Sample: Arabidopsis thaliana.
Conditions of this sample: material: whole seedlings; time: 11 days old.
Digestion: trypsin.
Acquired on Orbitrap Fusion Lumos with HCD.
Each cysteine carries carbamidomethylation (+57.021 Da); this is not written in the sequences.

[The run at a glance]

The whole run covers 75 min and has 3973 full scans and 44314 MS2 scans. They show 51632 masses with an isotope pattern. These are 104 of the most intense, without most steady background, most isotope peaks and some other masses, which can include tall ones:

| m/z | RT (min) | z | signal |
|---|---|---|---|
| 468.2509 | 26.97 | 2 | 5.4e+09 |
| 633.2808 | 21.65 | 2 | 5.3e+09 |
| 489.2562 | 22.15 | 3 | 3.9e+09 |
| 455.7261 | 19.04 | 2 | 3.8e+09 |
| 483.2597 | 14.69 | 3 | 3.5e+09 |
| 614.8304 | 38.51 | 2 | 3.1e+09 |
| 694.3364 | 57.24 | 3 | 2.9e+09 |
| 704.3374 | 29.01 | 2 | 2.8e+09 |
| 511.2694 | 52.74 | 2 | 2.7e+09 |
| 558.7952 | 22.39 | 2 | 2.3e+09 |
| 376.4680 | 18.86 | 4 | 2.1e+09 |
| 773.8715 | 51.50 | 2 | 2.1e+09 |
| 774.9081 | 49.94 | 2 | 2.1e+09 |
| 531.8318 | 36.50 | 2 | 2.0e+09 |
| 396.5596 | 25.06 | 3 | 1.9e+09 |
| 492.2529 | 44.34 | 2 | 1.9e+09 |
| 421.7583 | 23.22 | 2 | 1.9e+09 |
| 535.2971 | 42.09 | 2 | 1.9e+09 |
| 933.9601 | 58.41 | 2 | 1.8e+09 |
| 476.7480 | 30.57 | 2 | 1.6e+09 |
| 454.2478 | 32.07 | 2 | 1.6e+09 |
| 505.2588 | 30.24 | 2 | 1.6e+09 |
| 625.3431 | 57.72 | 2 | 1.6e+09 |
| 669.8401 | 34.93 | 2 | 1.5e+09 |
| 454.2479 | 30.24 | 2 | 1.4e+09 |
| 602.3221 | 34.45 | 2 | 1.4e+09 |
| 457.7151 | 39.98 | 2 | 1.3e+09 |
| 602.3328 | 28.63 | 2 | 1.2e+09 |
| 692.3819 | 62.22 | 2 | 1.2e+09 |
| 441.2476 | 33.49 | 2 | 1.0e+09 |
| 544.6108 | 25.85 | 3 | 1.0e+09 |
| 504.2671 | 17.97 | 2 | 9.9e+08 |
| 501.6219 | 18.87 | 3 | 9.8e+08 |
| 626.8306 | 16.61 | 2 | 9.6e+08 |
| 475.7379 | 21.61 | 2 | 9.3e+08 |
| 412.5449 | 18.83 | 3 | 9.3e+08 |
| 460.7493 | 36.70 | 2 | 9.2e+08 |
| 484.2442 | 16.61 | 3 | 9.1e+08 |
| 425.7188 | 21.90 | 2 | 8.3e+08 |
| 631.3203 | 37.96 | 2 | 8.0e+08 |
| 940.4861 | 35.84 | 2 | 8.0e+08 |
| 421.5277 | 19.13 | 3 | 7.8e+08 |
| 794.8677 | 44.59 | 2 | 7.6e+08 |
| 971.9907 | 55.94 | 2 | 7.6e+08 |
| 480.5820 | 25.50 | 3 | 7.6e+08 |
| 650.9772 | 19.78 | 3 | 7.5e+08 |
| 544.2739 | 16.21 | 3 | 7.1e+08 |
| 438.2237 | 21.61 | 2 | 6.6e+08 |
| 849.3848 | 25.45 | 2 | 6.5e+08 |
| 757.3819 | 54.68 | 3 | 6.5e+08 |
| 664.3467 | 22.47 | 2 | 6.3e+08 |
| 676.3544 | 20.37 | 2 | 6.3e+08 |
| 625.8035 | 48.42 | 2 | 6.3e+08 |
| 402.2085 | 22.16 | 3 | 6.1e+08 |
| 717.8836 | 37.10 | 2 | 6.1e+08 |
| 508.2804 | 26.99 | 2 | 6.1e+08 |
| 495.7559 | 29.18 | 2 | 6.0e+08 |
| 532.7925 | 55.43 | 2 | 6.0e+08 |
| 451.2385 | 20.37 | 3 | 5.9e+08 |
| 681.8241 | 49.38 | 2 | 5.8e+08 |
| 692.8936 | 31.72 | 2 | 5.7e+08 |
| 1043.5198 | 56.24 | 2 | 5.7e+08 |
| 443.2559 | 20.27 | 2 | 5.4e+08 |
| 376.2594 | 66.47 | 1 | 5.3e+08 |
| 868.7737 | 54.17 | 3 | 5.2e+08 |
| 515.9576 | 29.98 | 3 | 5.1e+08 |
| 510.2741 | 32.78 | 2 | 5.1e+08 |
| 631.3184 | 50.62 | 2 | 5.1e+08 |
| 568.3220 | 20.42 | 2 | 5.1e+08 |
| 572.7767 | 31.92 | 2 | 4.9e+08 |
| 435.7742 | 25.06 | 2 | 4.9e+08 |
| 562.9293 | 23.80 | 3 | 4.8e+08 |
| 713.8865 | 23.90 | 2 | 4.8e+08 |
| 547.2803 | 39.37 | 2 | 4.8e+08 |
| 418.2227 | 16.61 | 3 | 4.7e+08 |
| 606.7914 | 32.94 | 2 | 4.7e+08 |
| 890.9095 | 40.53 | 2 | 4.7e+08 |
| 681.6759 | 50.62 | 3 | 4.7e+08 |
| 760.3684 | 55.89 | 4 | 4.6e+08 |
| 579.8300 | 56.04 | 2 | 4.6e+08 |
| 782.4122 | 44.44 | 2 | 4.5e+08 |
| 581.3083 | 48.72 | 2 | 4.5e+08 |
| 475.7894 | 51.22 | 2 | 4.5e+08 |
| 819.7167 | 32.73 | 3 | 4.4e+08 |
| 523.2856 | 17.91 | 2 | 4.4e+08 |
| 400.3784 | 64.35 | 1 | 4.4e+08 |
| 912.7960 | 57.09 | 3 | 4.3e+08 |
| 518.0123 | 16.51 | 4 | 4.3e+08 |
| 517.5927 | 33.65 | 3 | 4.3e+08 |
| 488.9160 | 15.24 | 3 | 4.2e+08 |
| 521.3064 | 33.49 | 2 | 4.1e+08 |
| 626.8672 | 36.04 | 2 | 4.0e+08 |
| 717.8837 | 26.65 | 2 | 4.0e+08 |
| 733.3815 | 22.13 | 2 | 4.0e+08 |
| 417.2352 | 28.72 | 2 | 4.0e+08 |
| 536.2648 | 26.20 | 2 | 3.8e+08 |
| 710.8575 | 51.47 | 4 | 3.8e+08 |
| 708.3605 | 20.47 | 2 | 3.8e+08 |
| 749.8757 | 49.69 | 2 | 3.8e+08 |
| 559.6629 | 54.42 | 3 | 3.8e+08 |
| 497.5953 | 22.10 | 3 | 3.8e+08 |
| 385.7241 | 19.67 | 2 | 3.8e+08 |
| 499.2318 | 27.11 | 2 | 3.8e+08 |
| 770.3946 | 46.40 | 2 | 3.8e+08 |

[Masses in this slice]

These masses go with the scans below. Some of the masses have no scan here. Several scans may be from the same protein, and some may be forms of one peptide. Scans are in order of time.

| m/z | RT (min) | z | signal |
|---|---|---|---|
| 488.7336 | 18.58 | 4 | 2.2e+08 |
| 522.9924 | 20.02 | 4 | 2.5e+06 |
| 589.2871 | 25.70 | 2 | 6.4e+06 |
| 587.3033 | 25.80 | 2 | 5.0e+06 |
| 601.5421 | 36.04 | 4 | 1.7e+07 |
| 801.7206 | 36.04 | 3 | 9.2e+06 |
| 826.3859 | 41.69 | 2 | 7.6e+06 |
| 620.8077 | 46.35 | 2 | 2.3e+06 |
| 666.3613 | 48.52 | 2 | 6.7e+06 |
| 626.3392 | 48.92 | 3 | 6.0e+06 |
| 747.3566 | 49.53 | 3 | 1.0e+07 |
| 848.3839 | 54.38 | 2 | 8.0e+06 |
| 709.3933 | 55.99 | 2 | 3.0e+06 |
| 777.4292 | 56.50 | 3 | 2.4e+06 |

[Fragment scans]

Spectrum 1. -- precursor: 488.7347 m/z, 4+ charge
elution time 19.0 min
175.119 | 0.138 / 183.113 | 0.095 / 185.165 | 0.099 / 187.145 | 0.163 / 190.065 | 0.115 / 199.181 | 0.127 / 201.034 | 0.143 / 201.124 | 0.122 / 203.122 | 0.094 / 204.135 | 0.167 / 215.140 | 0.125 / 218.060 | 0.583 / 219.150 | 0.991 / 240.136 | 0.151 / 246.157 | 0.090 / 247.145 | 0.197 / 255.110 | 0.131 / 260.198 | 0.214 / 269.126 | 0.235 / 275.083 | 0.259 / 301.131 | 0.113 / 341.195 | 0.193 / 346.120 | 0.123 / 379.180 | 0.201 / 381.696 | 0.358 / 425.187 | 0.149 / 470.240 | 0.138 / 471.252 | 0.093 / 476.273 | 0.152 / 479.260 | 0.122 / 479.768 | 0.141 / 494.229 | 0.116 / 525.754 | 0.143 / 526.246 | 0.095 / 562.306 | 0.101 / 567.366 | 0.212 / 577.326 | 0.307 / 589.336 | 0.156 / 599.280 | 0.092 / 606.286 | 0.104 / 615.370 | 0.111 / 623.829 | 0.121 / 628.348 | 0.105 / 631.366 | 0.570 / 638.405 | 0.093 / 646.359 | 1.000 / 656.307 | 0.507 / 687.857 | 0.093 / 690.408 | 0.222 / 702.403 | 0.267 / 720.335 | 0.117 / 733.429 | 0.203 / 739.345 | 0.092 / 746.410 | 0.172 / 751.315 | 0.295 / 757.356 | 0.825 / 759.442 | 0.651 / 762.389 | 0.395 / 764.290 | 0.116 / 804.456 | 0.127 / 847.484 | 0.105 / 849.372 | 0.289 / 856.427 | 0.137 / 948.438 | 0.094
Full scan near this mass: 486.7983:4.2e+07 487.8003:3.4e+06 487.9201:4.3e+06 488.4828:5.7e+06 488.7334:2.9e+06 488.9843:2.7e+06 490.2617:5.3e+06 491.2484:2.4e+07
First choice: unknown

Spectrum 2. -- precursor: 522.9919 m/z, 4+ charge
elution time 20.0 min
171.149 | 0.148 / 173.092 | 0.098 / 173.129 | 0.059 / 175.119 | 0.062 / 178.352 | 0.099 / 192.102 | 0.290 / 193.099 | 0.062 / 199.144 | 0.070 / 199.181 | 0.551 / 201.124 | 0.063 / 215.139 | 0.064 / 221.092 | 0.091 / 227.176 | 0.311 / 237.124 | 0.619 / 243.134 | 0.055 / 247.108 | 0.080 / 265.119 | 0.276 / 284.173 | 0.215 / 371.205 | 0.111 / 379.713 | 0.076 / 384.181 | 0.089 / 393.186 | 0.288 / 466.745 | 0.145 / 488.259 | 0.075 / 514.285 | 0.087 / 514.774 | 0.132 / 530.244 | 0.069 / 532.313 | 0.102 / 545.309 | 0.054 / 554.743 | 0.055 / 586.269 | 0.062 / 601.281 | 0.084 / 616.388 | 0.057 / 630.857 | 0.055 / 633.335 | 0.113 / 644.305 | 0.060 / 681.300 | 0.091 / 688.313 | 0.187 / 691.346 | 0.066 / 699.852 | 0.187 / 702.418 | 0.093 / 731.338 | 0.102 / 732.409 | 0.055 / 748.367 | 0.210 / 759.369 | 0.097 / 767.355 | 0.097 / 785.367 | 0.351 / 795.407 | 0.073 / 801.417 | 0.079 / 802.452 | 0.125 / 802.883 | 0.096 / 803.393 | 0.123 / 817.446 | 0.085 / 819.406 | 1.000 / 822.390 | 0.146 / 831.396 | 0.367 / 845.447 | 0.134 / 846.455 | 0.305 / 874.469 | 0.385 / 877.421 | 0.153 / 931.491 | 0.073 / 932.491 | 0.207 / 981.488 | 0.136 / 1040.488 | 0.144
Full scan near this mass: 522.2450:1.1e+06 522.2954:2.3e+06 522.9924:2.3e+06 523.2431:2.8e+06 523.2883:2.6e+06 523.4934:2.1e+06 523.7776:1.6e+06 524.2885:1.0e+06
First choice: YTYGSSSGPHAPVPSAMDHK
Chance of being right: 99%
From: Protein SRC2 homolog (SRC2, O04023)
Peak assignments:
237.124  a2
247.108  b2-H2O
265.119  b2
284.173  y2
384.181  y7-H2O^2+
393.186  y7^2+
530.244  y4
554.743  b11^2+
601.281  y5
688.313  y6
759.369  y15^2+
767.355  y7-H2O
785.367  y7
802.883  y16^2+
822.390  y17-H2O^2+
831.396  y17^2+
981.488  y9

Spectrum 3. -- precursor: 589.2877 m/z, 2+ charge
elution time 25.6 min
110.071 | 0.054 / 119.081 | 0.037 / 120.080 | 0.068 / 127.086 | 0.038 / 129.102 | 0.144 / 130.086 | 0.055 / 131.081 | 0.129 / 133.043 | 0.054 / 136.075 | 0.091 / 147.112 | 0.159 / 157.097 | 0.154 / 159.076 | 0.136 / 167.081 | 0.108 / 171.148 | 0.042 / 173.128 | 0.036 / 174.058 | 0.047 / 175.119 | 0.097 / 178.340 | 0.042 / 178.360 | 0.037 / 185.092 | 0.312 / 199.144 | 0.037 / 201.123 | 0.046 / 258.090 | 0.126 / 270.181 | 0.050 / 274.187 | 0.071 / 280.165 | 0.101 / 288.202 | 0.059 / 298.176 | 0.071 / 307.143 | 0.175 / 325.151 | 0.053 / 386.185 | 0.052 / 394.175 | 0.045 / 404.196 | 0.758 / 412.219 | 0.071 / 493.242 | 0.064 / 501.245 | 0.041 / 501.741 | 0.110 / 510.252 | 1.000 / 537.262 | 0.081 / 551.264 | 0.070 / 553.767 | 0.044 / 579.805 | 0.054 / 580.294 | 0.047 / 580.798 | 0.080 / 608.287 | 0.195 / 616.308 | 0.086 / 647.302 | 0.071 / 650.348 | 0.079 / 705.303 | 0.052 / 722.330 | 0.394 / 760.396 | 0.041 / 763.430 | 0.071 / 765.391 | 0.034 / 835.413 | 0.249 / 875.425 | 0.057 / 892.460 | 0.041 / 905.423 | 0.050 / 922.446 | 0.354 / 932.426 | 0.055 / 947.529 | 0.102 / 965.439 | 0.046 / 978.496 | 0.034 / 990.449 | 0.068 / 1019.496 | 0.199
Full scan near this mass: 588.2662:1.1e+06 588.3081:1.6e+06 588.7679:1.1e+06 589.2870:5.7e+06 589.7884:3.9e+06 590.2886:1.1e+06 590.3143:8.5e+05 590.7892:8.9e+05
First choice: ASPSINGFPCK
Chance of being right: 99%
From: Germin-like protein subfamily T member 2 (At1g18980, Q9LMC9)
Peak assignments:
120.080  immonium F
129.102  y1-H2O
130.086  y1-NH3
131.081  a2
133.043  immonium C(cam)
147.112  y1
157.097  SP-CO internal
159.076  b2
167.081  SP-H2O internal
173.128  SI-CO internal
185.092  SP internal
201.123  SI internal
258.090  PC internal
280.165  PSI-H2O internal
298.176  PSI internal
307.143  y2
325.151  b4-H2O
386.185  y3-H2O
404.196  y3
412.219  PSIN internal
501.245  y9-H2O^2+
501.741  y9-NH3^2+
510.252  y9^2+
551.264  y4
553.767  y10^2+
608.287  y5
616.308  PSINGF internal
705.303  y6-NH3
722.330  y6
835.413  y7
905.423  y8-NH3
922.446  y8
1019.496  y9

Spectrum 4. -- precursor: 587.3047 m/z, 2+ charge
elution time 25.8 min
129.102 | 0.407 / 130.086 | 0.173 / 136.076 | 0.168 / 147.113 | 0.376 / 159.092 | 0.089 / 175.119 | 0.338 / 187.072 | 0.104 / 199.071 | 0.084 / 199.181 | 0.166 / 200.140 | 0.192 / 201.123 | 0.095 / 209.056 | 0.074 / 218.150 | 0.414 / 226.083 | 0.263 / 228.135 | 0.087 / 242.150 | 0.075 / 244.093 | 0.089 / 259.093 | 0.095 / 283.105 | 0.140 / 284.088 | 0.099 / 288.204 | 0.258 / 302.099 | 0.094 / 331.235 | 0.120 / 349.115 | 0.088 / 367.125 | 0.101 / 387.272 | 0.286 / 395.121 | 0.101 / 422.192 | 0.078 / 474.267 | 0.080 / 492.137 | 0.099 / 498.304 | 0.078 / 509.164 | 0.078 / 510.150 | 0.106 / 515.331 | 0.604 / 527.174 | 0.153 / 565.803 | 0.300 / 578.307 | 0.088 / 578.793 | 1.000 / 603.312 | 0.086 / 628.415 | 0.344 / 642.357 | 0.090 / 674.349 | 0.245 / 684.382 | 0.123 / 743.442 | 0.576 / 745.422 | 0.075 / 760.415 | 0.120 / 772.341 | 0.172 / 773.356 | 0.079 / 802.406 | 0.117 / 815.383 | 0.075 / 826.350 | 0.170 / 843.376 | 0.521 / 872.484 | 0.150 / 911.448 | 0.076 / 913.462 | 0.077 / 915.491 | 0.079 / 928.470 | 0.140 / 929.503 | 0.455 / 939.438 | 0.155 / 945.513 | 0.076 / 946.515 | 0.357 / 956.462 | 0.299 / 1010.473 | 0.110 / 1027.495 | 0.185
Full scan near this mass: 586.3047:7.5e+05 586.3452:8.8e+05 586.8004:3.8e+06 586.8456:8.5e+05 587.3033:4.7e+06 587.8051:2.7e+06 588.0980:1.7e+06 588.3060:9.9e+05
First choice: [+43.0058]-RQEEWALAK
Chance of being right: 60%
Other candidates: ENGEDLQVLR at M+1 5%
Another sequence also explains some of the peaks.
From: Large ribosomal subunit protein uL30x (RPL7C, P60039), if the peptide is right
Peak assignments for the leading candidate:
129.102  y1-H2O
130.086  y1-NH3
147.113  y1
159.092  immonium W
200.140  y2-H2O
201.123  y2-NH3
218.150  y2
331.235  y3
422.192  b6^2+
578.793  prec-NH3^2+
772.341  b5
815.383  a6
826.350  b6-NH3
843.376  b6
928.470  a7
939.438  b7-NH3
956.462  b7
1010.473  b8-NH3
1027.495  b8

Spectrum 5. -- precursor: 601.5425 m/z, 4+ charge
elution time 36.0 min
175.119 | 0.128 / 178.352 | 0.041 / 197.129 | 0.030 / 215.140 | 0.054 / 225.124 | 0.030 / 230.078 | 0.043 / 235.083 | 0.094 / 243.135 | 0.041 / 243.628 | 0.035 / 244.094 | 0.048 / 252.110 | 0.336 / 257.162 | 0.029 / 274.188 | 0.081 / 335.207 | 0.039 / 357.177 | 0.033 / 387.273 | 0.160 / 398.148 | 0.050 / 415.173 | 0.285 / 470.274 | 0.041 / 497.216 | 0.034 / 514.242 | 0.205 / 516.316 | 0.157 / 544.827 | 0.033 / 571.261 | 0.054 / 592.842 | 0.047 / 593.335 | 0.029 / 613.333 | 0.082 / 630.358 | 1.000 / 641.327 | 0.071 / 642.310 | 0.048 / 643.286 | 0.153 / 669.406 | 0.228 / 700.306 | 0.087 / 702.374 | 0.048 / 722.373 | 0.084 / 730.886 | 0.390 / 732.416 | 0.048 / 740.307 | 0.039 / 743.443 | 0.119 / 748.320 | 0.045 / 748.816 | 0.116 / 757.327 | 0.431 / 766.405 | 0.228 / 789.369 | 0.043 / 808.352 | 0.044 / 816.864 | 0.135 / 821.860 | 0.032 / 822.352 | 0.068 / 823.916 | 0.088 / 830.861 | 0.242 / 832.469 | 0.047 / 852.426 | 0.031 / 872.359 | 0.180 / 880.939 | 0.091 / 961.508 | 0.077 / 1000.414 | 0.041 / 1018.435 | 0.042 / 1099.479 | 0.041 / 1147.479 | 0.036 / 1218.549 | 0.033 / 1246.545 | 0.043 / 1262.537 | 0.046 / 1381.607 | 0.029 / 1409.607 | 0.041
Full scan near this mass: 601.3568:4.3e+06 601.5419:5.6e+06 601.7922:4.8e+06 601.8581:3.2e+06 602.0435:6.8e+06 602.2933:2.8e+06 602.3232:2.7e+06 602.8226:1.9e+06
First choice: NHYVEGGDAGNRENFINELVR
Chance of being right: 99%
From: Large ribosomal subunit protein uL30x (RPL7C, P60039) (or a close relative)
Peak assignments:
175.119  y1
215.140  EL-CO internal
225.124  EL-H2O internal
230.078  GGD internal
235.083  b2-NH3
243.135  EL internal
244.094  EN internal
252.110  b2
257.162  y2-NH3
274.188  y2
357.177  INE internal
387.273  y3
398.148  b3-NH3
415.173  b3
497.216  b4-NH3
514.242  b4
516.316  y4
613.333  y5-NH3
630.358  y5
643.286  b5
700.306  b6
702.374  y11^2+
722.373  y12-NH3^2+
730.886  y12^2+
740.307  b7-NH3
743.443  y6
748.320  b14-H2O^2+
748.816  b14-NH3^2+
757.327  b7
766.405  y13^2+
821.860  b15-H2O^2+
822.352  b15-NH3^2+
823.916  y14^2+
830.861  b15^2+
852.426  y15^2+
872.359  b8
880.939  y16^2+
1000.414  b10

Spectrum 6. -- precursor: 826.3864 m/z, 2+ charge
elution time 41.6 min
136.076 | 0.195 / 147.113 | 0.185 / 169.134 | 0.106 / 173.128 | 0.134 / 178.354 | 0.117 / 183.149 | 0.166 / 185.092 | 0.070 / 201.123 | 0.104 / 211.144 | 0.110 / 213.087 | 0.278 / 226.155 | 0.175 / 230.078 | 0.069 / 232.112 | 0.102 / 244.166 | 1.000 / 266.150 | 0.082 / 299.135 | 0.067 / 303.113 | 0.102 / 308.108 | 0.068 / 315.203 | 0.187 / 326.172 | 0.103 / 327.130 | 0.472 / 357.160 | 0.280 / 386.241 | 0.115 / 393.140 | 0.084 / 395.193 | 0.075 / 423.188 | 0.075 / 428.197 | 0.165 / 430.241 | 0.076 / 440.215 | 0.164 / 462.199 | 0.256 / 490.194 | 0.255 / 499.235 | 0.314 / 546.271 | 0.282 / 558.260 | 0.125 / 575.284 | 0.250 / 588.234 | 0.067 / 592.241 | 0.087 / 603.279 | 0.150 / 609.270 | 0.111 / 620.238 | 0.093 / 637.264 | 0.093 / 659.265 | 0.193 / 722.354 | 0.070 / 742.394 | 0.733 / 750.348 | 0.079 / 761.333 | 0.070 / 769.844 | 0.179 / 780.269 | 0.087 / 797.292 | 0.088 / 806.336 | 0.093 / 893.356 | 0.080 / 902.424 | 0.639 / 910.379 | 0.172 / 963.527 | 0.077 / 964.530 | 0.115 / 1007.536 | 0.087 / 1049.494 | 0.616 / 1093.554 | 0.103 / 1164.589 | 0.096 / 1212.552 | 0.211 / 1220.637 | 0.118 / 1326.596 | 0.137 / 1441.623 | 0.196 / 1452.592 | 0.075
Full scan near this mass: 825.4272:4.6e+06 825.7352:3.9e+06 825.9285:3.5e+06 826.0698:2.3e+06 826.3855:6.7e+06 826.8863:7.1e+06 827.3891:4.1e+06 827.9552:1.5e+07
First choice: LPDNYFCPVCAAPK
Chance of being right: 99%
From: hypothetical protein (AT9943_LOCUS21853, A0A7G2FHA0)
Peak assignments:
136.076  immonium Y
147.113  y1
183.149  a2
185.092  PD-CO internal
211.144  b2
213.087  PD internal
226.155  y2-H2O
230.078  DN internal
244.166  y2
303.113  CAA internal
308.108  FC internal
315.203  y3
326.172  b3
327.130  PDN internal
357.160  CPV internal
386.241  y4
393.140  DNY internal
423.188  b4-NH3
428.197  PVCA internal
440.215  b4
490.194  PDNY internal
499.235  PVCAA internal
546.271  y5
575.284  a5
603.279  b5
637.264  PDNYF internal
722.354  a6
742.394  y7
750.348  b6
761.333  y13-NH3^2+
769.844  y13^2+
797.292  PDNYFC internal
893.356  b7-NH3
902.424  y8
910.379  b7
1049.494  y9
1212.552  y10
1326.596  y11
1441.623  y12

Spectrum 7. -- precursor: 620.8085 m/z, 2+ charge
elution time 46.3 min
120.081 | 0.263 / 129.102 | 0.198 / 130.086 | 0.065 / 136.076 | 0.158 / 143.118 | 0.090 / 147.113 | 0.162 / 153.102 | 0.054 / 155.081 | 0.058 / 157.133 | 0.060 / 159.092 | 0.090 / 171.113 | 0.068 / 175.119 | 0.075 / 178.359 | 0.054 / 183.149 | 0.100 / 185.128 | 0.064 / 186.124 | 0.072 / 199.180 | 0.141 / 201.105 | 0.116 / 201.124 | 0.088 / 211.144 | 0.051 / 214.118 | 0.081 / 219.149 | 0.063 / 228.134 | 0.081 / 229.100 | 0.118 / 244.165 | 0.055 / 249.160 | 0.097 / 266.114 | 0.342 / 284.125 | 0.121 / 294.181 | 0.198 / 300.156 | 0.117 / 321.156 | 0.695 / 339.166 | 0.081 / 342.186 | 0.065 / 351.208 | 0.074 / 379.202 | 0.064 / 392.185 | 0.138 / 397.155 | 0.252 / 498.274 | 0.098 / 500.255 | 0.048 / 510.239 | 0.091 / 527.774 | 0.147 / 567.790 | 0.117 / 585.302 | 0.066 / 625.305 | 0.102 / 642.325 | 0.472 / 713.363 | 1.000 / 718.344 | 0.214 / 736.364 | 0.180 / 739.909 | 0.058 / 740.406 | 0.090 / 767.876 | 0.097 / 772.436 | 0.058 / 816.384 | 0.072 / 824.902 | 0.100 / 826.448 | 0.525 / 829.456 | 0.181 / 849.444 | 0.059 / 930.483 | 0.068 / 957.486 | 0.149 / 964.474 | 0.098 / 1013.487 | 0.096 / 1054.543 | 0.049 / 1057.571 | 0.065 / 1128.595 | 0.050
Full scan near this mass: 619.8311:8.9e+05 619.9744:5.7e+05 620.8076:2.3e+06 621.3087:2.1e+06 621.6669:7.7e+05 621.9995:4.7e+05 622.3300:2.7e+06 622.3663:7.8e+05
First choice: EGPMLAGSGFFK
Chance of being right: 99%
From: IAA-amino acid hydrolase ILR1-like 4 (ILL4, O04373)
Peak assignments:
120.081  immonium F
129.102  y1-H2O
130.086  y1-NH3
147.113  y1
155.081  GP internal
201.105  PM-CO internal
229.100  PM internal
266.114  b3-H2O
284.125  b3
294.181  y2
342.186  PML internal
397.155  b4-H2O
498.274  y4
510.239  b5-H2O
527.774  y10^2+
585.302  y5
625.305  y6-NH3
642.325  y6
713.363  y7
826.448  y8
957.486  y9
1054.543  y10
Apparently also in the isolation window: IADIGPNIIMGK [z=2] - b2 185.128, b3 300.156, y7 772.436, y8 829.456, y10 1057.571

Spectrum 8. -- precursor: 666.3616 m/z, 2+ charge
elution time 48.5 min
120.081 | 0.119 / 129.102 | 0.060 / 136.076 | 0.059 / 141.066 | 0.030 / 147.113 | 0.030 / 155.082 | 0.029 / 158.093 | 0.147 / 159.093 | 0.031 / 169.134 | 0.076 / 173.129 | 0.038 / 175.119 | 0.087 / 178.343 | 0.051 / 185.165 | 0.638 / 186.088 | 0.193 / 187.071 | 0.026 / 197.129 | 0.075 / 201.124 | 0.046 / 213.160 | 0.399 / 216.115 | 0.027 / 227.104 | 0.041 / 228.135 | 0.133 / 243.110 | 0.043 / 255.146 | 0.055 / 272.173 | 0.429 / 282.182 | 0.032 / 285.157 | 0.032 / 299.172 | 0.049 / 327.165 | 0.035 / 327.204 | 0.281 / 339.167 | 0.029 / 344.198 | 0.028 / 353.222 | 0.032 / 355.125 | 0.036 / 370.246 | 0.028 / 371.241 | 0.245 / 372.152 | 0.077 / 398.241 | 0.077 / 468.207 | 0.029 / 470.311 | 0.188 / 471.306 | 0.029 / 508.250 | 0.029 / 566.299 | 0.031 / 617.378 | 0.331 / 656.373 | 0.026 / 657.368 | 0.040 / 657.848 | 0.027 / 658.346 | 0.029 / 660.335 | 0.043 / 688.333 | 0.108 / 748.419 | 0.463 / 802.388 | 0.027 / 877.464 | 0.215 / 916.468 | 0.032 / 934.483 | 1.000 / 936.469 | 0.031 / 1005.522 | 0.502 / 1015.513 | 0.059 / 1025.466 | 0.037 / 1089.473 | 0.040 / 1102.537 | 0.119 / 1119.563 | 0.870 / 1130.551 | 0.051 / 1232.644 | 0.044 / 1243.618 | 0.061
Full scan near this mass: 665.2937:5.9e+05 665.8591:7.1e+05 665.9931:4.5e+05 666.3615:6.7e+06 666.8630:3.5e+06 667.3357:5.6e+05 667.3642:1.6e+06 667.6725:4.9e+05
First choice: VLNAGEMFVVPR
Chance of being right: 99%
From: Germin-like protein subfamily T member 2 (At1g18980, Q9LMC9)
Peak assignments:
120.081  immonium F
158.093  y1-NH3
169.134  VP-CO internal
175.119  y1
185.165  a2
186.088  NA internal
187.071  GE internal
197.129  VP internal
213.160  b2
228.135  LN internal
243.110  NAG internal
255.146  y2-NH3
272.173  y2
299.172  LNA internal
327.204  b3
370.246  a4
371.241  y3
372.152  NAGE internal
398.241  b4
470.311  y4
566.299  b6-H2O
617.378  y5
657.848  prec-NH3^2+
658.346  prec-NH3^2+ 13C
748.419  y6
877.464  y7
916.468  y8-H2O
934.483  y8
1005.522  y9
1102.537  y10-NH3
1119.563  y10
1232.644  y11

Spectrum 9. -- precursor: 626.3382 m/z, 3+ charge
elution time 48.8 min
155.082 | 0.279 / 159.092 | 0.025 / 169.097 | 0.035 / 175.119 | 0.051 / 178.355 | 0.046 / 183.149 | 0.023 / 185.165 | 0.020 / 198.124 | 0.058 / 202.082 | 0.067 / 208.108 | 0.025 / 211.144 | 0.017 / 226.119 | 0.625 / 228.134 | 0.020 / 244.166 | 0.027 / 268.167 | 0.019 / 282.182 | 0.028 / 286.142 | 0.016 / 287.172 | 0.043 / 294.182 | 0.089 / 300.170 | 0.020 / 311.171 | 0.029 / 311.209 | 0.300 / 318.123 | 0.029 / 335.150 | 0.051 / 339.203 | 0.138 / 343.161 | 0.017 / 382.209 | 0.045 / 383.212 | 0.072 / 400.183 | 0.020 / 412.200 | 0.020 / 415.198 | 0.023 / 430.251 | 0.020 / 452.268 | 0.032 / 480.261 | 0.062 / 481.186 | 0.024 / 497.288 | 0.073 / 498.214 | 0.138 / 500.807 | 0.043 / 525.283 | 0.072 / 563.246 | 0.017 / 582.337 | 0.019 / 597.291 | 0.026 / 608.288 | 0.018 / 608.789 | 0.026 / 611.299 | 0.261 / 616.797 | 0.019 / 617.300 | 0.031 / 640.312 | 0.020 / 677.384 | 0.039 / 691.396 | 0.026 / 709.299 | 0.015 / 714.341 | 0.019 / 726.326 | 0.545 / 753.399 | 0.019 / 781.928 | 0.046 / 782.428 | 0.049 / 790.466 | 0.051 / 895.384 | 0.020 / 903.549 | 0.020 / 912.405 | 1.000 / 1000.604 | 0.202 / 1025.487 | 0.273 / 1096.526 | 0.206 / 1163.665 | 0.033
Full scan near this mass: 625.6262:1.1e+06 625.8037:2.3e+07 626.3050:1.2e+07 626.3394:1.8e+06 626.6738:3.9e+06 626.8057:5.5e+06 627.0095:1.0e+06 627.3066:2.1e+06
First choice: [+42.0106]-MAEIINNSYILERLR
Chance of being right: 55%
Other candidates: TDTLVSIIERCKAVDR at M+1 5%
Another sequence also explains some of the peaks.
From: Cytochrome P450, family 705, subfamily A, polypeptide 9 (CYP705A9, Q9ZVD6), if the peptide is right
Peak assignments for the leading candidate:
175.119  y1
287.172  y4^2+
582.337  y9^2+
714.341  b6
1163.665  y9
Apparently also in the isolation window: GPALWDIYCR [z=2] - b2 155.082, b3 226.119, y2 335.150, b4 339.203, y3 498.214, b5 525.283, y4 611.299, b6 640.312, y5 726.326, b7 753.399, y6 912.405, y7 1025.487, y8 1096.526

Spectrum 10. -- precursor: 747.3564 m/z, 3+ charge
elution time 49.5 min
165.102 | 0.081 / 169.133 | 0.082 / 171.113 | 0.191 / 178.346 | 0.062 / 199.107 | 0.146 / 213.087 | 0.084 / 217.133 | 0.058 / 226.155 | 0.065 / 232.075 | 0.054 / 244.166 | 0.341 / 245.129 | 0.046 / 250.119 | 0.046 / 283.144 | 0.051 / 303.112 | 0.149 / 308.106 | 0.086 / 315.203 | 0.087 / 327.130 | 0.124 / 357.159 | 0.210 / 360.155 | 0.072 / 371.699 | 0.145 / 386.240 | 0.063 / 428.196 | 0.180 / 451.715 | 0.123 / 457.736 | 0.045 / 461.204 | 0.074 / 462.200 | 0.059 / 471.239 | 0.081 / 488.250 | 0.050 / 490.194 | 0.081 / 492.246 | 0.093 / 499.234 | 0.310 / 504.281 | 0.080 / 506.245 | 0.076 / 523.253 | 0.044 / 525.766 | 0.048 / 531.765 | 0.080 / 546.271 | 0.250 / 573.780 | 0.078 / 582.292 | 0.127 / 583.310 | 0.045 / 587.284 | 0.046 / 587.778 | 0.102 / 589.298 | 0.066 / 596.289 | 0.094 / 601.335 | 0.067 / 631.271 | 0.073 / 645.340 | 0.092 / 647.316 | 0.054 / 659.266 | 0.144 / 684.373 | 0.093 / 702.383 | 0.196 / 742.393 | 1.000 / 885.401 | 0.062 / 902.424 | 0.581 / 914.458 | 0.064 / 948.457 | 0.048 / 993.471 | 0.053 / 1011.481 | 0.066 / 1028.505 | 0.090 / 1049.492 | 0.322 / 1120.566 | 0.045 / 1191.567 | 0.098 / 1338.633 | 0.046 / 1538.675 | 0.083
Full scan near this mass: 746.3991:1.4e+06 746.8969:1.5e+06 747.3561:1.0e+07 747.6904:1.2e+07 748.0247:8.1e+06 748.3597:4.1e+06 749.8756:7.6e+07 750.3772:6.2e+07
Against scan 6, this peptide measures about 588.29 Da heavier. The peaks in common include that scan's y2, y3, y4, y5, y7, y8 and y9. Moved by the same mass: that scan's b3 to 914.458 (b8 here), b4 to 1028.505 (b9 here), b5 to 1191.567 (b10 here), b6 to 1338.633 (b11 here).
First choice: TPFDKLPDNYFCPVCAAPK
Chance of being right: 99%
From: hypothetical protein (AT9943_LOCUS21853, A0A7G2FHA0)
Peak assignments:
171.113  a2
199.107  b2
213.087  PD internal
217.133  PF-CO internal
226.155  y2-H2O
232.075  CA internal
244.166  y2
245.129  PF internal
303.112  CAA internal
308.106  FC internal
315.203  y3
327.130  PDN internal
357.159  CPV internal
360.155  PFD internal
371.699  y7^2+
386.240  y4
428.196  PVCA internal
451.715  y8^2+
457.736  b8^2+
461.204  b4
488.250  PFDK internal
490.194  PDNY internal
499.234  PVCAA internal
504.281  FDKL internal
506.245  b9-NH3^2+
546.271  y5
587.284  b10-H2O^2+
587.778  b10-NH3^2+
589.298  b5
596.289  b10^2+
601.335  PFDKL internal
645.340  y6
684.373  b6-H2O
702.383  b6
742.393  y7
885.401  y8-NH3
902.424  y8
914.458  b8
1011.481  b9-NH3
1028.505  b9
1049.492  y9
1191.567  b10
1338.633  b11
1538.675  y13

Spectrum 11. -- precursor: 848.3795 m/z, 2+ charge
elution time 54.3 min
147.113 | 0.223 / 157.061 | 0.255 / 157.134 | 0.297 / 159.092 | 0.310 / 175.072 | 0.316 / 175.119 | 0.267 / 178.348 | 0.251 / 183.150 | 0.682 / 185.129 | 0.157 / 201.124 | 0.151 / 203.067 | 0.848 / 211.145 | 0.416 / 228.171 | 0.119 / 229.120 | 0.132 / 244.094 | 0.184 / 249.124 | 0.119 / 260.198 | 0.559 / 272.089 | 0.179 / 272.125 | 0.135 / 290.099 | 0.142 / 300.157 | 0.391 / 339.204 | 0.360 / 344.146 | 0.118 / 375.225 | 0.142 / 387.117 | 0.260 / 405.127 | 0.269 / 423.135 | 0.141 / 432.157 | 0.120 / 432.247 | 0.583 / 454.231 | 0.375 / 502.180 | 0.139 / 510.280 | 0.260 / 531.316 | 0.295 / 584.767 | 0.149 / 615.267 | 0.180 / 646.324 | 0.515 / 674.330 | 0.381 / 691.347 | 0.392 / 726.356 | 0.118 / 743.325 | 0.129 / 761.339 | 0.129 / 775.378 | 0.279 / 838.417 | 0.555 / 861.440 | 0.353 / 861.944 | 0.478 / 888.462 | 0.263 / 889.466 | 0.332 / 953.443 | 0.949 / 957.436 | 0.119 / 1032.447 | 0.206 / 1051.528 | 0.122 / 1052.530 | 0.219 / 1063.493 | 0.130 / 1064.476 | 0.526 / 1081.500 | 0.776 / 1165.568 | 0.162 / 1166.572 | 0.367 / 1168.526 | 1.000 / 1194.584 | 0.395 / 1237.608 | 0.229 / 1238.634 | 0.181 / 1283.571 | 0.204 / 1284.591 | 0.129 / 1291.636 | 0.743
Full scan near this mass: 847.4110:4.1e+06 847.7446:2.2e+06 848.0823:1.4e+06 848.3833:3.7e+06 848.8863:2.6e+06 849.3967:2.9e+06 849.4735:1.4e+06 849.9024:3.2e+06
First choice: SDSDPLQDFCVGDLK
Chance of being right: 99%
From: Germin-like protein subfamily T member 2 (At1g18980, Q9LMC9) (or a close relative)
Peak assignments:
147.113  y1
175.072  a2
183.150  PL-CO internal
201.124  DL-CO internal
203.067  b2
211.145  PL internal
229.120  DL internal
244.094  QD internal
260.198  y2
272.089  b3-H2O
272.125  VGD internal
290.099  b3
339.204  PLQ internal
375.225  y3
387.117  b4-H2O
405.127  b4
423.135  DFC internal
432.157  CVGD internal
432.247  y4
454.231  DPLQ internal
502.180  b5
531.316  y5
615.267  b6
646.324  y11^2+
691.347  y6
743.325  b7
838.417  y7
953.443  y8
1063.493  y9-H2O
1064.476  y9-NH3
1081.500  y9
1194.584  y10
1291.636  y11

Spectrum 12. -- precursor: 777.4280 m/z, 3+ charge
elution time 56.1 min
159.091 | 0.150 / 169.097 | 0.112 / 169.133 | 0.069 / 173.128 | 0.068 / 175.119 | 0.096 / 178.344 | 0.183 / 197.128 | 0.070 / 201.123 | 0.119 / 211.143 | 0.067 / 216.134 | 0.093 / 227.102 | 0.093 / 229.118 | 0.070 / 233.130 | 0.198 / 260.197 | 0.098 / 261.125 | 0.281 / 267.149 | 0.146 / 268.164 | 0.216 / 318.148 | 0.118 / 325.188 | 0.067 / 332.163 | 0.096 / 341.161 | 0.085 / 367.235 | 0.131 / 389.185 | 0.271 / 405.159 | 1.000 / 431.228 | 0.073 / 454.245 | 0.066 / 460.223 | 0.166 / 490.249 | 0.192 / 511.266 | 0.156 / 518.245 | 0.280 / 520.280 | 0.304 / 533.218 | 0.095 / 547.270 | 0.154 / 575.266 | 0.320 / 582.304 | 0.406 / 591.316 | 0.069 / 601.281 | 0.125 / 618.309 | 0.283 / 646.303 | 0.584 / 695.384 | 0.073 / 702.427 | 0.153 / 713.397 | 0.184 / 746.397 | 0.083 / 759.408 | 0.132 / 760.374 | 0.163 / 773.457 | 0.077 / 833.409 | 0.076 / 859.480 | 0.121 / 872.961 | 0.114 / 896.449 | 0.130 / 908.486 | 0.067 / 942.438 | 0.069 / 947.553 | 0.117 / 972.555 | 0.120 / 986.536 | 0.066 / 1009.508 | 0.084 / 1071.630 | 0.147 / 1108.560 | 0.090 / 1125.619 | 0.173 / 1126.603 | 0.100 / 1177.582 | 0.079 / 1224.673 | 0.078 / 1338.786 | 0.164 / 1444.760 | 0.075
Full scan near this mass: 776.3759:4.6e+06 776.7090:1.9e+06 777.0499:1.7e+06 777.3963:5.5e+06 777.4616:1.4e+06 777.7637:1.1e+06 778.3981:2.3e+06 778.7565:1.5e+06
First choice: YPVAVTGVVGYVGTGHAPFVALR
Chance of being right: 90%
From: IAA-amino acid hydrolase ILR1-like 4 (ILL4, O04373)
Peak assignments:
175.119  y1
233.130  a2
261.125  b2
431.228  b4
702.427  y6
773.457  y7
986.536  b20^2+
1125.619  y11
1224.673  y12
1444.760  y14
Apparently also in the isolation window: SKPAVVILIDELEK [z=2] - b2 216.134, y7 859.480, y8 972.555, y9 1071.630, y12 1338.786

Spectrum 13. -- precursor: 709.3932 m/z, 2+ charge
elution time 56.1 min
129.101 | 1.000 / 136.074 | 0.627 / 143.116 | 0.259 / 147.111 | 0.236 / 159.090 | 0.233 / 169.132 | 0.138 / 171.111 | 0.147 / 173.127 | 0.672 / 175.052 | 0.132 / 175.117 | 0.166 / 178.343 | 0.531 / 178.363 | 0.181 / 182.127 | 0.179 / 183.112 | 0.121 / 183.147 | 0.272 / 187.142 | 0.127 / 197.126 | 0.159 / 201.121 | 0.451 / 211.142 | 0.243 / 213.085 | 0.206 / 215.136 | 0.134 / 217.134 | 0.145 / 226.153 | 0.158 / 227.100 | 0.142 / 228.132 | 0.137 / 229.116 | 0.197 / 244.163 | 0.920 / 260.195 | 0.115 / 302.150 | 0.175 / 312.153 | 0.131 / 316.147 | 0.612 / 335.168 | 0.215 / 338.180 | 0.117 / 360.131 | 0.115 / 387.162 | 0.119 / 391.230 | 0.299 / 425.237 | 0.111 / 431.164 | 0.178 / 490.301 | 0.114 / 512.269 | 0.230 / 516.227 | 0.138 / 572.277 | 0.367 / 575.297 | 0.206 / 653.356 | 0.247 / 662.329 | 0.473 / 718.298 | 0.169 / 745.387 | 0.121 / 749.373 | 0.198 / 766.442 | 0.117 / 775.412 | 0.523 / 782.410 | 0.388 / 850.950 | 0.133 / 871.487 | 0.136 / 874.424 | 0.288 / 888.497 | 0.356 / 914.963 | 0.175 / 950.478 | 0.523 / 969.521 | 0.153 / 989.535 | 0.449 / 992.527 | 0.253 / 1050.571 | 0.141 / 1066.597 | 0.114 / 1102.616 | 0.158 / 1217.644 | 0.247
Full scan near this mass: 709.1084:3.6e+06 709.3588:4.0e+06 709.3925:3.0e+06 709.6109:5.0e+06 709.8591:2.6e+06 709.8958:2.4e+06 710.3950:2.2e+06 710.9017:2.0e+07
First choice: SLDLTIISAEDLK
Chance of being right: 99%
From: Protein SRC2 homolog (SRC2, O04023)
Peak assignments:
129.101  y1-H2O
147.111  y1
173.127  a2
183.112  b2-H2O
201.121  b2
260.195  y2
316.147  b3
512.269  b5-H2O
575.297  y5
662.329  y6
775.412  y7
888.497  y8
989.535  y9
1102.616  y10
1217.644  y11
Apparently also in the isolation window: GKWEAPLIDNPDFKDDPELYVFPK [z=4] - y2 244.163, y3 391.230, y4 490.301, b5 572.277, y5 653.356, y6 766.442, b7 782.410

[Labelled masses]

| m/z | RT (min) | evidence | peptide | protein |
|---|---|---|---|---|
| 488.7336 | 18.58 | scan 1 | not assigned | - |
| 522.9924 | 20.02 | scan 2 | YTYGSSSGPHAPVPSAMDHK | SRC2 |
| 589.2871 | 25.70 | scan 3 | ASPSINGFPCK | At1g18980 |
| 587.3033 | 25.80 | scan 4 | [+43.0058]-RQEEWALAK (uncertain) | RPL7C, if the peptide is right |
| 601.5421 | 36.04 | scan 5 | NHYVEGGDAGNRENFINELVR | RPL7C (or a close relative) |
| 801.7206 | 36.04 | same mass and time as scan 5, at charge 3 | NHYVEGGDAGNRENFINELVR | RPL7C (or a close relative) |
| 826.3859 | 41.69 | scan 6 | LPDNYFCPVCAAPK | hypothetical protein (A0A7G2FHA0) |
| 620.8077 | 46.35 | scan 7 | EGPMLAGSGFFK | ILL4 |
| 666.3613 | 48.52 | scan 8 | VLNAGEMFVVPR | At1g18980 |
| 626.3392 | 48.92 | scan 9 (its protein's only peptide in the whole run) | [+42.0106]-MAEIINNSYILERLR (uncertain) | CYP705A9, if the peptide is right (rests on one peptide) |
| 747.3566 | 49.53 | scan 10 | TPFDKLPDNYFCPVCAAPK | hypothetical protein (A0A7G2FHA0) |
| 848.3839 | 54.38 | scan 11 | SDSDPLQDFCVGDLK | At1g18980 (or a close relative) |
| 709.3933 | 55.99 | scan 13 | SLDLTIISAEDLK | SRC2 |
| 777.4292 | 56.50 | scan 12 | YPVAVTGVVGYVGTGHAPFVALR | ILL4 |

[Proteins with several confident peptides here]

- Scans 2 and 13: 2 peptides of Protein SRC2 homolog (SRC2, O04023). These scans cover residues 5-17 and 138-157 of its 324 residues.
- Scans 3, 8 and 11: 3 peptides of Germin-like protein subfamily T member 2 (At1g18980, Q9LMC9). These scans cover residues 28-53 and 143-154 of its 220 residues. 1 of the peptides could also come from a close relative.
- Scans 6 and 10: 2 peptides of hypothetical protein (AT9943_LOCUS21853, A0A7G2FHA0). These scans cover residues 80-98 of its 157 residues.
- Scans 7 and 12: 2 peptides of IAA-amino acid hydrolase ILR1-like 4 (ILL4, O04373). These scans cover residues 85-107 and 208-219 of its 440 residues.